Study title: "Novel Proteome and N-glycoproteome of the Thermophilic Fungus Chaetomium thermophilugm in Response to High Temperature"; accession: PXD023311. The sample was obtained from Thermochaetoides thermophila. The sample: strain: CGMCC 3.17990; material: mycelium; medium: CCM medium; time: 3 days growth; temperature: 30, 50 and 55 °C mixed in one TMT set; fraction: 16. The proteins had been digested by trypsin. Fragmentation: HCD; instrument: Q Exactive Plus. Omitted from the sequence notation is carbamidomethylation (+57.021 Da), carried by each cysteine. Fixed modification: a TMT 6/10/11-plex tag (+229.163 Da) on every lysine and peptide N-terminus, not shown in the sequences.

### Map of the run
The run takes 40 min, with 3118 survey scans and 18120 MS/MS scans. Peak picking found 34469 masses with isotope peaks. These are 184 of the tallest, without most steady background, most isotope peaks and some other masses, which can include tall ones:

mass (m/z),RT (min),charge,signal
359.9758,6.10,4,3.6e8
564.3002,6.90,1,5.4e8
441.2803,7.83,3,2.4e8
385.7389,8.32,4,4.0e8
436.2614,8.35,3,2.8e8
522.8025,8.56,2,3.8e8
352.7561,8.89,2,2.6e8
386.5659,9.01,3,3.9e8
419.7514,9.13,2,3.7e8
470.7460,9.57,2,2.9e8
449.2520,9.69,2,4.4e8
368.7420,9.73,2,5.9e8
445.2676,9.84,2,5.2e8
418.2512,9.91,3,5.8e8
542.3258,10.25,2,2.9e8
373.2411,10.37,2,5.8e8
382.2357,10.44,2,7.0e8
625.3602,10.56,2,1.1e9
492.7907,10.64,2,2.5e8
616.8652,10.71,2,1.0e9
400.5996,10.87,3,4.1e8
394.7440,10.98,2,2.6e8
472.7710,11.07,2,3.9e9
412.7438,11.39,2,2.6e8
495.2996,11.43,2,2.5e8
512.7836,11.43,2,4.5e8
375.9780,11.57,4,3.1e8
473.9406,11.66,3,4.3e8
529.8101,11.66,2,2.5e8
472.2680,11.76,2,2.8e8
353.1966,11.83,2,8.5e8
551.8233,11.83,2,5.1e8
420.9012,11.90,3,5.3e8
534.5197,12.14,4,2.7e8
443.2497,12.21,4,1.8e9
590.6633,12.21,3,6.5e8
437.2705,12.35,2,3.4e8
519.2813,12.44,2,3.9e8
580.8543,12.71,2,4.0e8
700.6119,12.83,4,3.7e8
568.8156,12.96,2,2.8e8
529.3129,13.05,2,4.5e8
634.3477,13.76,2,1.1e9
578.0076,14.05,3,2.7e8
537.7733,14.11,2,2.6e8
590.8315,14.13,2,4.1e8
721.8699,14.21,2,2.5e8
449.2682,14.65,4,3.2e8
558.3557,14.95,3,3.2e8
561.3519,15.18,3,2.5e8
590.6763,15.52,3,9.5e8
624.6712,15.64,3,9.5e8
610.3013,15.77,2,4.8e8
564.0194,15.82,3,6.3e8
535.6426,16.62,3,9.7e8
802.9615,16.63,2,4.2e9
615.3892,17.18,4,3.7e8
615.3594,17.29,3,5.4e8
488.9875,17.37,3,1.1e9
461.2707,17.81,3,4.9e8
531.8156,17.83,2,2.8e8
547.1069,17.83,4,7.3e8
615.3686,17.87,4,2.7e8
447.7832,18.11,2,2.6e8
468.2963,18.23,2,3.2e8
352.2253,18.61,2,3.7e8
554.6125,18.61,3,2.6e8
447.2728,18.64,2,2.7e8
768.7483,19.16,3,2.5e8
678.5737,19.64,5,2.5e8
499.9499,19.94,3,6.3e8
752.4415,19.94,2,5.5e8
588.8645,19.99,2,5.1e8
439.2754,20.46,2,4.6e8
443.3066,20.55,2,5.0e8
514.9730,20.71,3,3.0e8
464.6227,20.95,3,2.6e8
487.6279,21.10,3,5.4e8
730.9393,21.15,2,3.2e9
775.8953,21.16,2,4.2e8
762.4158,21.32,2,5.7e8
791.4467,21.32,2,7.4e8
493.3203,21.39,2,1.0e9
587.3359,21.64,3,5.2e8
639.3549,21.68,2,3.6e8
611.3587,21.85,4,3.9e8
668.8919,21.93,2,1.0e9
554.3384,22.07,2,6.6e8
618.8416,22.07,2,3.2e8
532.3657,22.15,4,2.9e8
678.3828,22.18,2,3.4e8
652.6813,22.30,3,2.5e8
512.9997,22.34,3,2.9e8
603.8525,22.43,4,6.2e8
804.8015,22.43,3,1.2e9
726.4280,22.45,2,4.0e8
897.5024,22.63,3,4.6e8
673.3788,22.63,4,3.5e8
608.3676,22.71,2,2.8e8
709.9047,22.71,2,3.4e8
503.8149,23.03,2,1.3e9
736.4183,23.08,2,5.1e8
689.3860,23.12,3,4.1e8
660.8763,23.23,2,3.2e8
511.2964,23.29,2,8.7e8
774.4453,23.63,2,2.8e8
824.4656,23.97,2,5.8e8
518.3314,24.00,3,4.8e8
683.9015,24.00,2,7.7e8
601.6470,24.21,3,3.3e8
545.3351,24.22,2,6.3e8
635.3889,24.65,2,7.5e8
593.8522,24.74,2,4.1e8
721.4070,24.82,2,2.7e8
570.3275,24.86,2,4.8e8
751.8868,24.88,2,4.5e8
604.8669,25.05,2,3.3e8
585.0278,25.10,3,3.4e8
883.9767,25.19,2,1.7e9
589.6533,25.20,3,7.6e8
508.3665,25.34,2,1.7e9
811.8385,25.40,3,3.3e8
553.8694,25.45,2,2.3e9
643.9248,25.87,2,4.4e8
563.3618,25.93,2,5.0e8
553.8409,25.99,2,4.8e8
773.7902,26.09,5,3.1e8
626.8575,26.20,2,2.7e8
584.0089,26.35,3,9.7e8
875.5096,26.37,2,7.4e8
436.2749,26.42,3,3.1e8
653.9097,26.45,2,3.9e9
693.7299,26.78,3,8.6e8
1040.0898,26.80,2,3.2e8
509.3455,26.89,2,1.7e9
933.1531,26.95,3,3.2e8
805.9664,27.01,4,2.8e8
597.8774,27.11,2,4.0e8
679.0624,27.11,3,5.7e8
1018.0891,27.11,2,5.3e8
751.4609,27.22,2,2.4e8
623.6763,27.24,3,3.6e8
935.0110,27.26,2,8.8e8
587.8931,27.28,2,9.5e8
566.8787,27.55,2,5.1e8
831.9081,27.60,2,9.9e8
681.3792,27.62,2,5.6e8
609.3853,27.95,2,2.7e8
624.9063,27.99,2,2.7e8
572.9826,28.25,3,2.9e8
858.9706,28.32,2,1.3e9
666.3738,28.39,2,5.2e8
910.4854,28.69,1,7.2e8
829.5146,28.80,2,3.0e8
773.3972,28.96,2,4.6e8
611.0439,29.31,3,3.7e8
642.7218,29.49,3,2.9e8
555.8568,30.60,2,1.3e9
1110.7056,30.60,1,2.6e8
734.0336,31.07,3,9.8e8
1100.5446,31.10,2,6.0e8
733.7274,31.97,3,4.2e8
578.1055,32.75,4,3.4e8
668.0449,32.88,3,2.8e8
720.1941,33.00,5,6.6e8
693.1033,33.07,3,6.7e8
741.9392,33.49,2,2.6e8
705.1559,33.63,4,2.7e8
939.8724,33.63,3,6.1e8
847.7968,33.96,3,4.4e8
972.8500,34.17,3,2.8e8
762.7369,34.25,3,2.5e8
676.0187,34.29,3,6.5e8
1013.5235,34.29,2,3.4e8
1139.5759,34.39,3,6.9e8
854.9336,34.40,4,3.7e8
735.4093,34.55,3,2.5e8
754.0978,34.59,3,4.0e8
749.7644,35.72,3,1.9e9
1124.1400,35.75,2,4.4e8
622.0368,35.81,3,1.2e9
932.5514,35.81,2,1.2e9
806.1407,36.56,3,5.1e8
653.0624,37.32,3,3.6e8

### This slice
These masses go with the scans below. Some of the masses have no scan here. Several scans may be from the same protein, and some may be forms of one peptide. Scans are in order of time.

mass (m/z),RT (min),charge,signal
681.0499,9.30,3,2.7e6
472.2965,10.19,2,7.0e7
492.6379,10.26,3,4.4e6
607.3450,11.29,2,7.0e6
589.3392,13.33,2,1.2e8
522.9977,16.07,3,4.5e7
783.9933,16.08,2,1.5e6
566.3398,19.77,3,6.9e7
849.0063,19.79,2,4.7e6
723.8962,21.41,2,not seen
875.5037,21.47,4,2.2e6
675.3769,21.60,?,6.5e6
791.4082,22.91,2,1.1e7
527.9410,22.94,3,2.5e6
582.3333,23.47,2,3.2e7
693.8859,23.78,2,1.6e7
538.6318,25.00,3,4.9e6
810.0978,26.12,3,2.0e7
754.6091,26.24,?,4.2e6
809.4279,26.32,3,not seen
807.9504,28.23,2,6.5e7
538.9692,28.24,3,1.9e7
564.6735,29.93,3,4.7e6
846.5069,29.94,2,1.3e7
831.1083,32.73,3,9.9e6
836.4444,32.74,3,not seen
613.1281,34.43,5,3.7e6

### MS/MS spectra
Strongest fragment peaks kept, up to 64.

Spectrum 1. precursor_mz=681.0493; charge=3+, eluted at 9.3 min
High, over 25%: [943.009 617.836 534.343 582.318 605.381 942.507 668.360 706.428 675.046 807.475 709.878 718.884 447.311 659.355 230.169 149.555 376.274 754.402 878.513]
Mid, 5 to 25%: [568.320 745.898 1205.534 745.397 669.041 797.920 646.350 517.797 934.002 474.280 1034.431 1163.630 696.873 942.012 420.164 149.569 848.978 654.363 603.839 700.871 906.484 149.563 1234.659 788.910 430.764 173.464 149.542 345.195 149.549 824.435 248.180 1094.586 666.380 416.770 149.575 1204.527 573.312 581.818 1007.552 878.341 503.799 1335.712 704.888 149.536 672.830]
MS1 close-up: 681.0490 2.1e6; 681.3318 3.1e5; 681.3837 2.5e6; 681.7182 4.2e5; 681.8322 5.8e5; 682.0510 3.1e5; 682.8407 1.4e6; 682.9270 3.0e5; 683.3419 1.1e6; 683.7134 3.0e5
Putative IDs: {"DKSASSEATTASAK": "very high, 99%"}
Annotation: 230.169 (intact tag); 345.195 (b1); 376.274 (y1); 430.764 (b4^2); 447.311 (y2); 474.280 (b5^2); 517.797 (b6^2); 534.343 (y3); 573.312 (b7-18^2); 582.318 (b7^2); 605.381 (y4); 617.836 (b8^2); 659.355 (b9-18^2); 668.360 (b9^2); 675.046 (precursor-18^3); 706.428 (y5); 709.878 (b10-18^2); 718.884 (b10^2); 745.397 (b11-18^2); 745.898 (b11-18^2 13C); 754.402 (b11^2); 788.910 (b12-18^2); 797.920 (b12^2); 807.475 (y6); 824.435 (b13-18^2); 848.978 (y13^2); 878.513 (y7); 1007.552 (y8); 1094.586 (y9); 1163.630 (b7); 1234.659 (b8); 1335.712 (b9)

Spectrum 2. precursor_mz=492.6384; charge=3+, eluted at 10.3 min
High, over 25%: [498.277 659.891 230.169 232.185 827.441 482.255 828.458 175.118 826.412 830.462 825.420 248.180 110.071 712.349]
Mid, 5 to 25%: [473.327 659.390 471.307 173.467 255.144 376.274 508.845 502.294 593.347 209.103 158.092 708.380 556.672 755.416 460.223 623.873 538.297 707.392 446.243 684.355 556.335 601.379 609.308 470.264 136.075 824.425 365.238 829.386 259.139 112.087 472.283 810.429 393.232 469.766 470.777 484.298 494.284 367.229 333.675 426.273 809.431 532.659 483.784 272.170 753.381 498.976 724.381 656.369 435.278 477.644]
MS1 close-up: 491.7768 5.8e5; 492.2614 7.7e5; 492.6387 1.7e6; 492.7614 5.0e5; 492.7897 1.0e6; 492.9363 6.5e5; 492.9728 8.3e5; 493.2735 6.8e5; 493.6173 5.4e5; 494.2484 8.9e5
Putative IDs: none found

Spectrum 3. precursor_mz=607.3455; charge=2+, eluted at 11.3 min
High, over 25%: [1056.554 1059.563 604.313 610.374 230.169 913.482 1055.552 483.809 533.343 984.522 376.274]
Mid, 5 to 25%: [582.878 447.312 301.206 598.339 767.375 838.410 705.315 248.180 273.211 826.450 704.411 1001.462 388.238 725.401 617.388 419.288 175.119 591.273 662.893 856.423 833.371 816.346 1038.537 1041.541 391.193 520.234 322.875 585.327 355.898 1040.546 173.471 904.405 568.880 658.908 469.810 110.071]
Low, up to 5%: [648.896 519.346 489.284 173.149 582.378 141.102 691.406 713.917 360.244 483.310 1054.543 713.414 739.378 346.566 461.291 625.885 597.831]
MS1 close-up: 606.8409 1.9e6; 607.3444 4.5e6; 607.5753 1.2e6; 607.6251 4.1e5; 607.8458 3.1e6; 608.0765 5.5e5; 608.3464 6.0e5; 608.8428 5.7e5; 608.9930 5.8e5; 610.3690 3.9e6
Putative IDs: {"ASTDYAK": "very high, 99%"}
Annotation: 230.169 (intact tag); 273.211 (a1); 301.206 (b1); 360.244 (a2); 376.274 (y1); 388.238 (b2); 447.312 (y2); 461.291 (a3); 489.284 (b3); 598.339 (precursor-18^2); 604.313 (b4); 610.374 (y3); 725.401 (y4); 739.378 (a5); 767.375 (b5); 826.450 (y5); 838.410 (b6); 913.482 (y6)

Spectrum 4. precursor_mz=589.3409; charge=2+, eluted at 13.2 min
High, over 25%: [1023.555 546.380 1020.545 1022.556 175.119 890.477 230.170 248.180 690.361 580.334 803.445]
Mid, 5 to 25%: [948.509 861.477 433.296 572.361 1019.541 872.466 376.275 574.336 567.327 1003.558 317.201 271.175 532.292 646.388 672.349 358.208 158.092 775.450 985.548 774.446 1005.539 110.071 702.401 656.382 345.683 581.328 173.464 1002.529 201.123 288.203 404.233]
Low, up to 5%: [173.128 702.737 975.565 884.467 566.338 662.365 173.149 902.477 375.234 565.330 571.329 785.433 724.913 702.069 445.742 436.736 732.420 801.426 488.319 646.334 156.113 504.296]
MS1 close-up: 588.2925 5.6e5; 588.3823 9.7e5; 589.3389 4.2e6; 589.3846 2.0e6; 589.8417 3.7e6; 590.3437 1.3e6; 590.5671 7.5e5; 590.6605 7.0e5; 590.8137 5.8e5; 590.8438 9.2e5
Putative IDs: {"SSQGTLSLR": "very high, 99%"}
Annotation: 158.092 (y1-17); 175.119 (y1); 230.170 (intact tag); 271.175 (y2-17); 288.203 (y2); 317.201 (b1); 358.208 (y3-17); 375.234 (y3); 404.233 (b2); 488.319 (y4); 504.296 (a3); 532.292 (b3); 580.334 (precursor-18^2); 646.388 (y6); 662.365 (a5); 672.349 (b5-18); 690.361 (b5); 774.446 (y7); 775.450 (a6); 785.433 (b6-18); 803.445 (b6); 861.477 (y8); 872.466 (b7-18); 890.477 (b7); 975.565 (a8); 985.548 (b8-18); 1003.558 (b8)

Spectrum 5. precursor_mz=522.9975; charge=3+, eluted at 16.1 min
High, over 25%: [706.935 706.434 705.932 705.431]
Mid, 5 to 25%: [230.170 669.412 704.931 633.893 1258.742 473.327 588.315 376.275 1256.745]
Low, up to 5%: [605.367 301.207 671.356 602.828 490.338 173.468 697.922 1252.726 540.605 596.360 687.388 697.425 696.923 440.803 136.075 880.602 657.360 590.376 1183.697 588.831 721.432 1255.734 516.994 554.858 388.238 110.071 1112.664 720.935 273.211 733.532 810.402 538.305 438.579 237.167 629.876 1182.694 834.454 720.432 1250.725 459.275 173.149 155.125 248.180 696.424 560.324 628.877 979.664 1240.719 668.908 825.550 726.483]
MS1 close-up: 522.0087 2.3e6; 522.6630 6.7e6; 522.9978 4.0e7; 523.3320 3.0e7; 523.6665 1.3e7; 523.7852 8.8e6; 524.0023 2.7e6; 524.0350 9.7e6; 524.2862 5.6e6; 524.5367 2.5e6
Putative IDs: {"ASAEVFKK": "high, 90%"}
Annotation: 230.170 (intact tag); 273.211 (a1); 301.207 (b1); 376.275 (y1); 388.238 (b2); 440.803 (y3^2); 459.275 (b3); 490.338 (y4^2); 516.994 (precursor-18^3); 554.858 (y5^2); 560.324 (a4); 588.315 (b4); 590.376 (y6^2); 596.360 (b7^2); 633.893 (y7^2); 687.388 (b5); 733.532 (y2); 834.454 (b6); 880.602 (y3); 979.664 (y4)

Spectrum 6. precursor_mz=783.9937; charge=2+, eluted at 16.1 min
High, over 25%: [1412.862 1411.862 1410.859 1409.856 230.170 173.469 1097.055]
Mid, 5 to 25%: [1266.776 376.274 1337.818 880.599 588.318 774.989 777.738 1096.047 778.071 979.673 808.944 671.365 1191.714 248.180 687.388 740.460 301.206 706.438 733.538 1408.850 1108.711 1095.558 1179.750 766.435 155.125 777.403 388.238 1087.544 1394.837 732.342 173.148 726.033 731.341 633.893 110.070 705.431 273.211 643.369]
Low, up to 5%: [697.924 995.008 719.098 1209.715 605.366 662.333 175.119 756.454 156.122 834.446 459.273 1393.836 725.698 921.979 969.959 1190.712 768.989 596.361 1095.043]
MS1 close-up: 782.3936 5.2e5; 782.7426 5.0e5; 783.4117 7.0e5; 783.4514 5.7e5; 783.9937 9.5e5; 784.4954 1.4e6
Same neutral mass as scan 5, at another charge and at about the same time. The peaks in common include scan 5's b5, b6, b7^2, y1, y2, y3, y4 and y7^2.
Putative IDs: {"ASAEVFKK": "very high, 99%"}
Annotation: 230.170 (intact tag); 273.211 (a1); 301.206 (b1); 376.274 (y1); 388.238 (b2); 459.273 (b3); 588.318 (b4); 596.361 (b7^2); 633.893 (y7^2); 687.388 (b5); 733.538 (y2); 774.989 (precursor-18^2); 834.446 (b6); 880.599 (y3); 979.673 (y4); 1108.711 (y5); 1179.750 (y6); 1191.714 (b7); 1266.776 (y7)

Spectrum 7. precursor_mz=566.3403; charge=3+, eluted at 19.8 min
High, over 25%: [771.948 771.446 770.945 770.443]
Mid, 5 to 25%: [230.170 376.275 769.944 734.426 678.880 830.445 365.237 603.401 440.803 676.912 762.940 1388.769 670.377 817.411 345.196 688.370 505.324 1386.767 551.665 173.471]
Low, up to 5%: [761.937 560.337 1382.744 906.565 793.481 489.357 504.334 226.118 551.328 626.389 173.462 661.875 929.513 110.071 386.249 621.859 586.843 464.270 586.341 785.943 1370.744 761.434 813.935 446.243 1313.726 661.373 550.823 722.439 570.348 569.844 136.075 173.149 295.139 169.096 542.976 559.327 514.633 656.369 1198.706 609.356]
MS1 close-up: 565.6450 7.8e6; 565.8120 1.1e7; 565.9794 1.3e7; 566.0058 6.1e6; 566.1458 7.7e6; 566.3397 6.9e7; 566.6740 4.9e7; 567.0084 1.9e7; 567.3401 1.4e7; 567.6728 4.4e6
Putative IDs: {"DTLEEFKK": "high, 90%"}
Annotation: 230.170 (intact tag); 345.196 (b1); 376.275 (y1); 440.803 (y3^2); 446.243 (b2); 505.324 (y4^2); 559.327 (b3); 560.337 (precursor-18^3); 569.844 (y5^2); 570.348 (y5^2 13C); 626.389 (y6^2); 661.373 (b7^2); 661.875 (b7^2 13C); 676.912 (y7^2); 688.370 (b4); 817.411 (b5)

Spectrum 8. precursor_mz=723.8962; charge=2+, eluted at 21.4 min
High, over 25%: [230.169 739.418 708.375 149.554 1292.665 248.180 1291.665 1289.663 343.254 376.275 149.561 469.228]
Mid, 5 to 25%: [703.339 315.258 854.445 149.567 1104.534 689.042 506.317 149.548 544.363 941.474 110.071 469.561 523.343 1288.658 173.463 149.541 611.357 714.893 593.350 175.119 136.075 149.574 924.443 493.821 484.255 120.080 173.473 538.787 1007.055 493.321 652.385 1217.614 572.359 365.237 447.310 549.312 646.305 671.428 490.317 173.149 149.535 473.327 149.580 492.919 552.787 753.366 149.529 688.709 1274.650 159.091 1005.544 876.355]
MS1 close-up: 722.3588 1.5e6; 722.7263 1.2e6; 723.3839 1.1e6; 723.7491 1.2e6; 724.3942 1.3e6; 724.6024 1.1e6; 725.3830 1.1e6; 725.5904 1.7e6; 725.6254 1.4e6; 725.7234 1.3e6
Putative IDs: {"LYSN(deam)SEFK": "very high, 99%"}
Annotation: 120.080 (F immonium); 136.075 (Y immonium); 230.169 (intact tag); 315.258 (a1); 343.254 (b1); 376.275 (y1); 506.317 (b2); 523.343 (y2); 593.350 (b3); 652.385 (y3); 708.375 (b4); 714.893 (precursor-18^2); 739.418 (y4); 854.445 (y5); 924.443 (b6); 941.474 (y6); 1104.534 (y7)

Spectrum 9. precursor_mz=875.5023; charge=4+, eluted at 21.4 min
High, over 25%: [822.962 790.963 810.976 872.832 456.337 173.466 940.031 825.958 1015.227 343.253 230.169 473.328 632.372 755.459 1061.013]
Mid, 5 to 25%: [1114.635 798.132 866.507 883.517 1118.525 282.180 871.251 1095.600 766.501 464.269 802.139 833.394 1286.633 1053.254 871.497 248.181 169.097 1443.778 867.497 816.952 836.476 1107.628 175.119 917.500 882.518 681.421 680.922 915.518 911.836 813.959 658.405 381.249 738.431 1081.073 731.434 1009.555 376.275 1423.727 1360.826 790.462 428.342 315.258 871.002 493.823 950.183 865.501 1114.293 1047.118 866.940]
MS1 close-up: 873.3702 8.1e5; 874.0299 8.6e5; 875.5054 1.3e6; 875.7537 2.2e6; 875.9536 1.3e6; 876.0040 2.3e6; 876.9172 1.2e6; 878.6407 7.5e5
Putative IDs: {"LIPVNPEDAEVKDPAKPDQPGQPK": "very high, 99%"}
Annotation: 169.097 (int(PA)); 230.169 (intact tag); 315.258 (a1); 343.253 (b1); 376.275 (y1); 428.342 (a2); 456.337 (b2); 473.328 (y2); 658.405 (y4); 731.434 (y14^3); 738.431 (y5-17); 755.459 (y5); 766.501 (b5); 798.132 (y16^3); 802.139 (b16^3); 810.976 (y11^2); 836.476 (y17^3); 871.002 (precursor-18^4); 871.251 (precursor-17^4); 871.497 (precursor-17^4 13C); 872.832 (b18^3); 882.518 (b12^2); 883.517 (y6); 911.836 (y19^3); 915.518 (b19^3); 940.031 (b13^2); 1009.555 (b22^3); 1015.227 (y22^3); 1047.118 (y13^2); 1095.600 (y8); 1107.628 (b8)

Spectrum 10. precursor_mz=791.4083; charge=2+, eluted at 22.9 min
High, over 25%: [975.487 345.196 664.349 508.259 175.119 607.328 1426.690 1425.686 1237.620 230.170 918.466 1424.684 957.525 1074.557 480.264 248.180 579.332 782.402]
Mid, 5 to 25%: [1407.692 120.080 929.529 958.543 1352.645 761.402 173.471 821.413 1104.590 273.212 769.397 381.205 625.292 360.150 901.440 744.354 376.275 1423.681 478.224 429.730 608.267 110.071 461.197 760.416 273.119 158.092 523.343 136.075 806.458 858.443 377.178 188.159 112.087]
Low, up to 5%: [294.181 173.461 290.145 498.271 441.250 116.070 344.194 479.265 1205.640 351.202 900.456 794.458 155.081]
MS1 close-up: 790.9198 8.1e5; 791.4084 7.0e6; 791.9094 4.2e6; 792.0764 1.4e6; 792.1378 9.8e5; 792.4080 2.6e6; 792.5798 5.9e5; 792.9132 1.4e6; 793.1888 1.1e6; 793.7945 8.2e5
Putative IDs: {"DYVGPPVFTSDR": "very high, 99%"}
Annotation: 112.087 (R-17 immonium); 120.080 (F immonium); 136.075 (Y immonium); 155.081 (int(GP)); 158.092 (y1-17); 175.119 (y1); 230.170 (intact tag); 273.119 (y2-17); 290.145 (y2); 294.181 (int(PPV)); 344.194 (int(PVF)); 345.196 (b1); 351.202 (int(VGPP)); 360.150 (y3-17); 377.178 (y3); 441.250 (int(PPVF)); 461.197 (y4-17); 478.224 (y4); 480.264 (a2); 508.259 (b2); 579.332 (a3); 607.328 (b3); 608.267 (y5-17); 625.292 (y5); 664.349 (b4); 761.402 (b5); 782.402 (precursor-18^2); 821.413 (y7); 900.456 (y8-18); 901.440 (y8-17); 918.466 (y8); 929.529 (a7); 957.525 (b7); 975.487 (y9); 1074.557 (y10); 1104.590 (b8); 1205.640 (b9); 1237.620 (y11); 1407.692 (b11)

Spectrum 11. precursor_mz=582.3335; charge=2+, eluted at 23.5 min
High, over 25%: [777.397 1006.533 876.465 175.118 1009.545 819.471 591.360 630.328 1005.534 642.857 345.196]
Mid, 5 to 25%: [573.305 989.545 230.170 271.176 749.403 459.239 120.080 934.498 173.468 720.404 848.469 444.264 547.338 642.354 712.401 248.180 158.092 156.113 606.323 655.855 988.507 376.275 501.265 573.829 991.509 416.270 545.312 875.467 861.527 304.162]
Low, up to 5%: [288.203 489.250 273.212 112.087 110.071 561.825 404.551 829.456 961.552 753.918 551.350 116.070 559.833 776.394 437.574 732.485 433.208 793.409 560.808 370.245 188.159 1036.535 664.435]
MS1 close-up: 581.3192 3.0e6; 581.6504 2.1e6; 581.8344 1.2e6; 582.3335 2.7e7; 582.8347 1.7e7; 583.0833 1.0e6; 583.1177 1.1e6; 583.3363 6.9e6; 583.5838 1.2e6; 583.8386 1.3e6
Putative IDs: {"DVEGFVIR": "very high, 99%"}
Annotation: 112.087 (R-17 immonium); 120.080 (F immonium); 158.092 (y1-17); 175.118 (y1); 230.170 (intact tag); 271.176 (y2-17); 288.203 (y2); 304.162 (int(GFV)); 345.196 (b1); 370.245 (y3-17); 416.270 (a2); 433.208 (int(VEGF)); 444.264 (b2); 545.312 (a3); 573.305 (b3); 591.360 (y5); 630.328 (b4); 720.404 (y6); 749.403 (a5); 777.397 (b5); 819.471 (y7); 848.469 (a6); 876.465 (b6); 961.552 (a7); 989.545 (b7)

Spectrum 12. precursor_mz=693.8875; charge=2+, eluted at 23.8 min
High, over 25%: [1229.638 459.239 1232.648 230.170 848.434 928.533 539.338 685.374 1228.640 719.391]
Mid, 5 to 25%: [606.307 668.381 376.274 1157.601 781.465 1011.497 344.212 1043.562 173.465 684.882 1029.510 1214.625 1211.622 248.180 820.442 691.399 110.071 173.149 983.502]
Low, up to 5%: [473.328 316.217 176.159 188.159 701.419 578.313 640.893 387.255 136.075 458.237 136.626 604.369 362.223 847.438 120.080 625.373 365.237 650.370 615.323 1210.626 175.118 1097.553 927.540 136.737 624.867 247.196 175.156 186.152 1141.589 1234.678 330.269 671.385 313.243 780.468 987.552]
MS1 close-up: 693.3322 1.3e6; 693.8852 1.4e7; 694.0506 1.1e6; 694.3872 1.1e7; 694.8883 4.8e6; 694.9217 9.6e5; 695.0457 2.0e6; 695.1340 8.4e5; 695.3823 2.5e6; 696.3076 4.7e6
Putative IDs: {"NDFLEYK": "very high, 99%"}
Annotation: 120.080 (F immonium); 136.075 (Y immonium); 230.170 (intact tag); 316.217 (a1); 344.212 (b1); 376.274 (y1); 459.239 (b2); 539.338 (y2); 578.313 (a3); 606.307 (b3); 650.370 (y3-18); 668.381 (y3); 684.882 (precursor-18^2); 685.374 (precursor-17^2); 691.399 (a4); 719.391 (b4); 781.465 (y4); 820.442 (a5); 848.434 (b5); 928.533 (y5); 983.502 (a6); 1011.497 (b6); 1043.562 (y6)

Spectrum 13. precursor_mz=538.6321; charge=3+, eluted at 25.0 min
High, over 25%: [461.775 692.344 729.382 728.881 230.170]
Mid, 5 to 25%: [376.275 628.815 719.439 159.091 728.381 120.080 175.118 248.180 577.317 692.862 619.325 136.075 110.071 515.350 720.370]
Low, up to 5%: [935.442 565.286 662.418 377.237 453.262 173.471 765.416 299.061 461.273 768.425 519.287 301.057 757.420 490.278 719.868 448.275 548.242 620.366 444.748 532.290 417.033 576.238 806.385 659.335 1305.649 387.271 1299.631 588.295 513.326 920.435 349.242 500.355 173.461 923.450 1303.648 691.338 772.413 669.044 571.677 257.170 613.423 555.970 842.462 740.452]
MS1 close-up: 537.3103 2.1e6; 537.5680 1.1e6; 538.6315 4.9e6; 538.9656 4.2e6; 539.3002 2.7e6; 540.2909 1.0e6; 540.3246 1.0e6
Putative IDs: {"FAEDWGFRK": "very high, 99%"}
Annotation: 120.080 (F immonium); 159.091 (W immonium); 230.170 (intact tag); 349.242 (a1); 376.275 (y1); 377.237 (b1); 448.275 (b2); 453.262 (y5-17^2); 461.775 (y5^2); 515.350 (y2-17); 519.287 (y6^2); 577.317 (b3); 619.325 (y8^2); 662.418 (y3-17); 692.344 (b4); 719.439 (y4-17); 935.442 (b6)

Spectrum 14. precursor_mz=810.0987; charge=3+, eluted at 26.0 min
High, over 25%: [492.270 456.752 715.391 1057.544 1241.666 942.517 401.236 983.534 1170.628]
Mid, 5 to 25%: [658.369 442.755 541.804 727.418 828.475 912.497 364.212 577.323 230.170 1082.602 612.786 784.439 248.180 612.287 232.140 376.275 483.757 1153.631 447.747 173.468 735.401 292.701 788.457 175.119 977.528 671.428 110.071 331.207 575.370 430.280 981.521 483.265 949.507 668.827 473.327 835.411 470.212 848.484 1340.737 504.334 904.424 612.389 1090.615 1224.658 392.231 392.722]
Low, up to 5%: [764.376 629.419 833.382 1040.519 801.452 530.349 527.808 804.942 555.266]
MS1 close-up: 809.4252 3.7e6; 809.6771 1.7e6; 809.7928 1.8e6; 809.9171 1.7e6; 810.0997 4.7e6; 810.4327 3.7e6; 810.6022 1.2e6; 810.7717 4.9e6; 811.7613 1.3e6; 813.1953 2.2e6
Putative IDs: {"HGPEECLGNIIELCAQK as its M+2 isotope": "high, 90%"}
Annotation: 110.071 (H immonium); 230.170 (intact tag); 376.275 (y1); 470.212 (b6^2); 504.334 (y2); 555.266 (b8^2); 575.370 (y3); 612.287 (b9^2); 612.786 (b9^2 13C); 668.827 (b10^2); 735.401 (y4); 848.484 (y5); 977.528 (y6); 1090.615 (y7)

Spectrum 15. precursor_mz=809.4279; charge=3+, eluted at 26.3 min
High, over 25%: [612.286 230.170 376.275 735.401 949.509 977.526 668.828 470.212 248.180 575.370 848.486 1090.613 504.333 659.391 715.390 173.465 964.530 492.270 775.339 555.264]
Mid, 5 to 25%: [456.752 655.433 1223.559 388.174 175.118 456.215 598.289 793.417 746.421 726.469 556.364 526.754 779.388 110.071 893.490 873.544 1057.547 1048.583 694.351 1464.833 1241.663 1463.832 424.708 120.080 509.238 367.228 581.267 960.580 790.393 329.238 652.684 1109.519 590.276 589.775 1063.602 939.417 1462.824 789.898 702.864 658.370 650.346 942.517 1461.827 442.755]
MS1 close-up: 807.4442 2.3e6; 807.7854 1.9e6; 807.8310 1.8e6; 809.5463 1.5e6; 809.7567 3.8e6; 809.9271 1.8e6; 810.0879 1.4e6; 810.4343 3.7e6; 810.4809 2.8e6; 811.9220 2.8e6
Putative IDs: {"HGPEECLGNIIELCAQK": "high, 90%"}
Annotation: 110.071 (H immonium); 230.170 (intact tag); 367.228 (b1); 376.275 (y1); 470.212 (b6^2); 504.333 (y2); 526.754 (b7^2); 555.264 (b8^2); 575.370 (y3); 612.286 (b9^2); 650.346 (b4); 668.828 (b10^2); 735.401 (y4); 779.388 (b5); 789.898 (b12^2); 790.393 (b12^2 13C); 848.486 (y5); 939.417 (b6); 977.526 (y6); 1090.613 (y7); 1109.519 (b8); 1223.559 (b9)

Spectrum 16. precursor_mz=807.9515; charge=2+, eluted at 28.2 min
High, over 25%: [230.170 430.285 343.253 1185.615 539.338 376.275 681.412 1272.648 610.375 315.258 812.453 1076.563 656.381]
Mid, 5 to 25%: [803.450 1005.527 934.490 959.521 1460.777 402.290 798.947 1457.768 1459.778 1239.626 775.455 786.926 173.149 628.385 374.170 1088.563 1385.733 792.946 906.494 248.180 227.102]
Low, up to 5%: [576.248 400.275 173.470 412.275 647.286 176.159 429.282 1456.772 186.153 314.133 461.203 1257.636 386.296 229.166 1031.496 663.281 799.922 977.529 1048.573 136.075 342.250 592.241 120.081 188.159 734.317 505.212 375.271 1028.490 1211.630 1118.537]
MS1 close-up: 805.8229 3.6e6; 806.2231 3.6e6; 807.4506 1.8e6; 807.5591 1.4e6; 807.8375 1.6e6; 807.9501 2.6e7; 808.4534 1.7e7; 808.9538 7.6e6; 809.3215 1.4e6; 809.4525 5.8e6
Putative IDs: {"LSPEFMAAYK": "very high, 99%"}
Annotation: 120.081 (F immonium); 136.075 (Y immonium); 227.102 (int(PE)); 230.170 (intact tag); 314.133 (int(SPE)); 315.258 (a1); 343.253 (b1); 374.170 (int(PEF)); 376.275 (y1); 402.290 (a2); 412.275 (b2-18); 430.285 (b2); 461.203 (int(SPEF)); 505.212 (int(PEFM)); 539.338 (y2); 576.248 (int(PEFMA)); 610.375 (y3); 628.385 (a4); 647.286 (int(PEFMAA)); 656.381 (b4); 681.412 (y4); 775.455 (a5); 798.947 (precursor-18^2); 803.450 (b5); 812.453 (y5); 906.494 (a6); 934.490 (b6); 959.521 (y6); 977.529 (a7); 1005.527 (b7); 1048.573 (a8); 1076.563 (b8); 1088.563 (y7); 1185.615 (y8); 1211.630 (a9); 1239.626 (b9); 1272.648 (y9)

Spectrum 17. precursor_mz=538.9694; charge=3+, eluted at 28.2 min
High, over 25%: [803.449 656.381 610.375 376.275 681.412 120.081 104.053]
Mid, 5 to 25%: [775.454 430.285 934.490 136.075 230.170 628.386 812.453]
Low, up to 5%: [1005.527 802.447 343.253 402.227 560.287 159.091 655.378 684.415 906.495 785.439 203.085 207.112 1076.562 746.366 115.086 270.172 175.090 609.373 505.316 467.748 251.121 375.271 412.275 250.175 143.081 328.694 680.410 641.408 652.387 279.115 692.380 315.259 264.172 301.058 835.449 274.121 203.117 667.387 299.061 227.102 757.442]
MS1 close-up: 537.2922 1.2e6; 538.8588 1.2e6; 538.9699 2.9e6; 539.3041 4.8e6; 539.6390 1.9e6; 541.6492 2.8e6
Same neutral mass as scan 16, in a different charge state and at about the same time. Shared peaks include scan 16's b5, b6, b7, b8, y1, y3, y4 and y5.
Putative IDs: {"LSPEFMAAYK": "very high, 99%"}
Annotation: 104.053 (M immonium); 115.086 (int(AA-28)); 120.081 (F immonium); 136.075 (Y immonium); 143.081 (int(AA)); 175.090 (int(MA-28)); 203.085 (int(MA)); 227.102 (int(PE)); 230.170 (intact tag); 251.121 (int(FM-28)); 270.172 (y2^2); 274.121 (int(MAA)); 279.115 (int(FM)); 315.259 (a1); 343.253 (b1); 376.275 (y1); 412.275 (b2-18); 430.285 (b2); 610.375 (y3); 628.386 (a4); 656.381 (b4); 681.412 (y4); 775.454 (a5); 785.439 (b5-18); 803.449 (b5); 812.453 (y5); 906.495 (a6); 934.490 (b6); 1005.527 (b7); 1076.562 (b8)

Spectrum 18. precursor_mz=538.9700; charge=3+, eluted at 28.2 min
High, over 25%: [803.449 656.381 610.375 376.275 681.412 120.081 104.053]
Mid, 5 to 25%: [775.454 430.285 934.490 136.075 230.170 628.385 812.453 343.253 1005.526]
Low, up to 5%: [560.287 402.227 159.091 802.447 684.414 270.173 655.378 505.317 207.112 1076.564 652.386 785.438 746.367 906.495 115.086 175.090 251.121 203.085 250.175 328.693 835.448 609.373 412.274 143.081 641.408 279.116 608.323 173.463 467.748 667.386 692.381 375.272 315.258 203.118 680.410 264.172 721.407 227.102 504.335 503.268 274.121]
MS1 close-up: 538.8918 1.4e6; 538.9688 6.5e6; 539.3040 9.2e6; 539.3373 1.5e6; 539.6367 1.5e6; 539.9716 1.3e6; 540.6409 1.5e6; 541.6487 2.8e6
The same neutral mass as scan 16, in a different charge state and at about the same time. Shared peaks include that scan's b5, b6, b7, b8, y1, y3, y4 and y5.
Putative IDs: {"LSPEFMAAYK": "very high, 99%"}
Annotation: 104.053 (M immonium); 115.086 (int(AA-28)); 120.081 (F immonium); 136.075 (Y immonium); 143.081 (int(AA)); 175.090 (int(MA-28)); 203.085 (int(MA)); 227.102 (int(PE)); 230.170 (intact tag); 251.121 (int(FM-28)); 270.173 (y2^2); 274.121 (int(MAA)); 279.116 (int(FM)); 315.258 (a1); 343.253 (b1); 376.275 (y1); 412.274 (b2-18); 430.285 (b2); 610.375 (y3); 628.385 (a4); 656.381 (b4); 681.412 (y4); 775.454 (a5); 785.438 (b5-18); 803.449 (b5); 812.453 (y5); 906.495 (a6); 934.490 (b6); 1005.526 (b7); 1076.564 (b8)

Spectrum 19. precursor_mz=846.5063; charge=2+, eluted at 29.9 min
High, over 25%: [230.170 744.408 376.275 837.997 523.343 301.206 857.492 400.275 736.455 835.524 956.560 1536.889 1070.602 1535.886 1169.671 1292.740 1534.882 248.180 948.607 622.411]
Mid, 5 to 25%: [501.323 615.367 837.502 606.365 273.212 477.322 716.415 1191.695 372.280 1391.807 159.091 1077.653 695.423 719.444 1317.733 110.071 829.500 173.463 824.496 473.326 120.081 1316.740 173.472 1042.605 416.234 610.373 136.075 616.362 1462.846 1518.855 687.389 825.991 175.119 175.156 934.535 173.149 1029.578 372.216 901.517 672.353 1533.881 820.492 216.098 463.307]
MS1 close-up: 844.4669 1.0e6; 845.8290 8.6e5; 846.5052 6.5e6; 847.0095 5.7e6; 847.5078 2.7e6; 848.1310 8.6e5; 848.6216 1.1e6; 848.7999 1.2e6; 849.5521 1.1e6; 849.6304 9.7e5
Putative IDs: {"AVTNEIVNVFK": "very high, 99%"}
Annotation: 120.081 (F immonium); 216.098 (int(TN)); 230.170 (intact tag); 273.212 (a1); 301.206 (b1); 372.280 (a2); 376.275 (y1); 400.275 (b2); 473.326 (a3); 501.323 (b3); 523.343 (y2); 615.367 (b4); 622.411 (y3); 716.415 (a5); 736.455 (y4); 744.408 (b5); 829.500 (a6); 835.524 (y5); 837.502 (precursor-18^2); 837.997 (precursor-17^2); 857.492 (b6); 948.607 (y6); 956.560 (b7); 1042.605 (a8); 1070.602 (b8); 1077.653 (y7); 1169.671 (b9); 1191.695 (y8); 1292.740 (y9); 1316.740 (b10); 1317.733 (b10 13C); 1391.807 (y10)

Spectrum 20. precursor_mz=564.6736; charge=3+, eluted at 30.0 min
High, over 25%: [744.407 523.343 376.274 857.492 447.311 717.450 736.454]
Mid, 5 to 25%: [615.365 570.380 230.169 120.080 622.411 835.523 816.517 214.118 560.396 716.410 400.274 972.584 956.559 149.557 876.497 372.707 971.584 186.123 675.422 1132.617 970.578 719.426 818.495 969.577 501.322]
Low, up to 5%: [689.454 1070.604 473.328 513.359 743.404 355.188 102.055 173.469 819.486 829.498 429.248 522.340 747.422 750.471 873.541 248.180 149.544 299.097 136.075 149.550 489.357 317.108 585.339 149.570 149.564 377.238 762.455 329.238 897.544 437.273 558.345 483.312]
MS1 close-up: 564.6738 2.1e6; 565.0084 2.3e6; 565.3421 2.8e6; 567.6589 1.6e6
The same neutral mass as scan 19, in a different charge state and at about the same time. The peaks in common include scan 19's b6, b7, b8, y1, y2, y3, y4 and y5.
Putative IDs: {"AVTNEIVNVFK": "very high, 99%"}
Annotation: 102.055 (E immonium); 120.080 (F immonium); 186.123 (int(VN-28)); 214.118 (int(VN)); 230.169 (intact tag); 376.274 (y1); 400.274 (b2); 473.328 (a3); 483.312 (b3-18); 501.322 (b3); 523.343 (y2); 615.365 (b4); 622.411 (y3); 716.410 (a5); 719.426 (y4-17); 736.454 (y4); 744.407 (b5); 818.495 (y5-17); 829.498 (a6); 835.523 (y5); 857.492 (b6); 956.559 (b7); 1070.604 (b8)

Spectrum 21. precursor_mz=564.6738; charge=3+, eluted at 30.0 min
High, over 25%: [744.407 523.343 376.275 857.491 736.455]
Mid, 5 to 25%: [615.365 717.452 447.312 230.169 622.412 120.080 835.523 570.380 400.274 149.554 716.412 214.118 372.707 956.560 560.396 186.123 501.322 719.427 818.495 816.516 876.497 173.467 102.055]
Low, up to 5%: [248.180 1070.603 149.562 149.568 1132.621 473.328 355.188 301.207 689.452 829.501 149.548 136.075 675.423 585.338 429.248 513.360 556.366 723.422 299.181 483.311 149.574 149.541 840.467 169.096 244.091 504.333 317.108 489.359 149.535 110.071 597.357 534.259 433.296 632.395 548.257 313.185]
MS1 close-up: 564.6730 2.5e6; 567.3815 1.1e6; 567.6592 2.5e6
The same precursor as scan 20 and at about the same time. Recurring here: scan 20's b6, b7, b8, y1, y2, y3, y4 and y5.
Putative IDs: {"AVTNEIVNVFK": "very high, 99%"}
Annotation: 102.055 (E immonium); 120.080 (F immonium); 186.123 (int(VN-28)); 214.118 (int(VN)); 230.169 (intact tag); 244.091 (int(NE)); 301.207 (b1); 313.185 (int(VNV)); 376.275 (y1); 400.274 (b2); 473.328 (a3); 483.311 (b3-18); 501.322 (b3); 523.343 (y2); 597.357 (b4-18); 615.365 (b4); 622.412 (y3); 716.412 (a5); 719.427 (y4-17); 736.455 (y4); 744.407 (b5); 818.495 (y5-17); 829.501 (a6); 835.523 (y5); 840.467 (b6-17); 857.491 (b6); 956.560 (b7); 1070.603 (b8)

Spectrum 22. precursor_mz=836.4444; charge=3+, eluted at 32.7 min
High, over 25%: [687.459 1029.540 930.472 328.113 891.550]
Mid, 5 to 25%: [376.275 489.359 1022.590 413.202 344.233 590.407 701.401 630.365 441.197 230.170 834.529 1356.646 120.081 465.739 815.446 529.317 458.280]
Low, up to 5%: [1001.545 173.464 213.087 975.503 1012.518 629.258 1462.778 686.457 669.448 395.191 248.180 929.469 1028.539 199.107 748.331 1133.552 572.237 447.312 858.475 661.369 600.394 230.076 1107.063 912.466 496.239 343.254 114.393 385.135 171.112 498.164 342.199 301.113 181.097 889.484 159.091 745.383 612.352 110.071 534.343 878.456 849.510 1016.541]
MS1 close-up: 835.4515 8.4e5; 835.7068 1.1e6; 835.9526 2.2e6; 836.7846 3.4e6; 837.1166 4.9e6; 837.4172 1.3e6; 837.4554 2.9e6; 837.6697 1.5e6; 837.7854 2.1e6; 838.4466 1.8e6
Putative IDs: {"IDATANDVPDDIM(ox)GFPTIK": "high, 90%"}
Annotation: 120.081 (F immonium); 171.112 (int(PT-28)); 181.097 (int(PT-18)); 199.107 (int(PT)); 213.087 (int(PD)); 230.076 (int(ND)); 230.170 (intact tag); 301.113 (int(AND)); 328.113 (int(PDD)); 343.254 (b1); 344.233 (y4^2); 376.275 (y1); 441.197 (int(PDDI)); 458.280 (b2); 489.359 (y2); 529.317 (b3); 590.407 (y3); 612.352 (b4-18); 630.365 (b4); 669.448 (y4-18); 687.459 (y4); 701.401 (b5); 815.446 (b6); 834.529 (y5); 891.550 (y6); 912.466 (b7-18); 930.472 (b7); 1001.545 (a8); 1012.518 (b8-17); 1029.540 (b8); 1356.646 (b11)
Another precursor seems to contribute: QTTTLDEDPDSYKEFAAPFWEQLR (4+), giving 661.369 (b4); 878.456 (y6); 889.484 (b6); 975.503 (y7); 1133.552 (b8)

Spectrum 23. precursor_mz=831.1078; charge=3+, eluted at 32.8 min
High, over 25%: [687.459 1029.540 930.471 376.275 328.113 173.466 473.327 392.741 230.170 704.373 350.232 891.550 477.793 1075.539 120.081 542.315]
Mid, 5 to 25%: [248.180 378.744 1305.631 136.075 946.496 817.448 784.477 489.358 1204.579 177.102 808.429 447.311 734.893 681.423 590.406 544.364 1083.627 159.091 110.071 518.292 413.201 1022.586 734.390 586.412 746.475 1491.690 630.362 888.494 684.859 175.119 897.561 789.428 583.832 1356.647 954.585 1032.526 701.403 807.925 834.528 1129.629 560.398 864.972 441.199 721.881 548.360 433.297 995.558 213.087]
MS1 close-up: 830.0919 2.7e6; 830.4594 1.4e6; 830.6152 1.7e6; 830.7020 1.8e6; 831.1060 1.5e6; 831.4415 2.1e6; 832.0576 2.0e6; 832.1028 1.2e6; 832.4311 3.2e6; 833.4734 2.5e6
Compared with scan 22, this peptide measures about 16.01 Da lighter. Recurring here: that scan's b8, b11, y1, y2, y3, y4, y5 and y6.
Putative IDs: {"IDATANDVPDDIMGFPTIK": "very high, 99%"}
Annotation: 120.081 (F immonium); 230.170 (intact tag); 328.113 (int(PDD)); 376.275 (y1); 441.199 (int(PDDI)); 489.358 (y2); 590.406 (y3); 630.362 (b4); 687.459 (y4); 701.403 (b5); 834.528 (y5); 891.550 (y6); 930.471 (b7); 1022.586 (y7); 1029.540 (b8); 1356.647 (b11)

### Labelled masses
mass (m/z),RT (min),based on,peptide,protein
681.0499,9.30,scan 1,DKSASSEATTASAK,PIM1
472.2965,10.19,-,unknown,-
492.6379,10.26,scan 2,unknown,-
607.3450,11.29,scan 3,ASTDYAK,tRNA ligase (G0S6G2)
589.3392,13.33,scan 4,SSQGTLSLR,Eukaryotic translation initiation factor 3 subunit H (G0S4M8)
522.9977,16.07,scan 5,ASAEVFKK,Protein disulfide-isomerase (G0SGS2)
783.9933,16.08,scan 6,ASAEVFKK,Protein disulfide-isomerase (G0SGS2)
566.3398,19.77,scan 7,DTLEEFKK,Protein disulfide-isomerase (G0SGS2)
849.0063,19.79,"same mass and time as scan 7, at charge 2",DTLEEFKK,Protein disulfide-isomerase (G0SGS2)
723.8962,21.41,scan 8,LYSN(deam)SEFK,Protein disulfide-isomerase (G0SGS2)
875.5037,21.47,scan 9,LIPVNPEDAEVKDPAKPDQPGQPK,tRNA ligase (G0S6G2)
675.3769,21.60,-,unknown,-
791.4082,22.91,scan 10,DYVGPPVFTSDR,PIM1
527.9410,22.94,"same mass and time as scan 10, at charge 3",DYVGPPVFTSDR,PIM1
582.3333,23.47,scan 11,DVEGFVIR,tRNA ligase (G0S6G2)
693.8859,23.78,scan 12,NDFLEYK,tRNA ligase (G0S6G2)
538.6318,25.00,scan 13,FAEDWGFRK,tRNA ligase (G0S6G2)
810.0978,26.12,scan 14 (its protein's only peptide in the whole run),HGPEECLGNIIELCAQK as its M+2 isotope,Uncharacterized protein (G0S8A4) (rests on one peptide)
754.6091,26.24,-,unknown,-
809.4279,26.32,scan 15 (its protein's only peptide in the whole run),HGPEECLGNIIELCAQK,Uncharacterized protein (G0S8A4) (rests on one peptide)
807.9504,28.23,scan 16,LSPEFMAAYK,Eukaryotic translation initiation factor 3 subunit H (G0S4M8)
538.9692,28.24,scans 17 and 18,LSPEFMAAYK,Eukaryotic translation initiation factor 3 subunit H (G0S4M8)
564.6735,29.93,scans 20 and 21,AVTNEIVNVFK,PIM1
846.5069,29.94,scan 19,AVTNEIVNVFK,PIM1
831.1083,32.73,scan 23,IDATANDVPDDIMGFPTIK,Protein disulfide-isomerase (G0SGS2)
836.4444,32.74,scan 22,IDATANDVPDDIM(ox)GFPTIK,Protein disulfide-isomerase (G0SGS2)
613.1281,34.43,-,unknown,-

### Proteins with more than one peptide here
- Scans 1, 10, 19, 20 and 21: 3 peptides of Lon protease homolog, mitochondrial (PIM1, G0S8D7, Chaetomium thermophilum). These scans cover residues 372-382, 860-873 and 900-911 of its 1143 residues.
- Scans 3, 9, 11, 12 and 13: 5 peptides of tRNA ligase (CTHT_0034810, G0S6G2, Chaetomium thermophilum). These scans cover residues 18-24, 261-269, 298-305, 390-396 and 760-783 of its 846 residues.
- Scans 4, 16, 17 and 18: 2 peptides of Eukaryotic translation initiation factor 3 subunit H (CTHT_0031570, G0S4M8, Chaetomium thermophilum). These scans cover residues 346-354 and 358-367 of its 561 residues.
- Scans 5, 6, 7, 8, 22 and 23: 4 peptides of Protein disulfide-isomerase (CTHT_0067360, G0SGS2, Chaetomium thermophilum). These scans cover residues 136-143, 159-166, 401-408 and 416-434 of its 519 residues.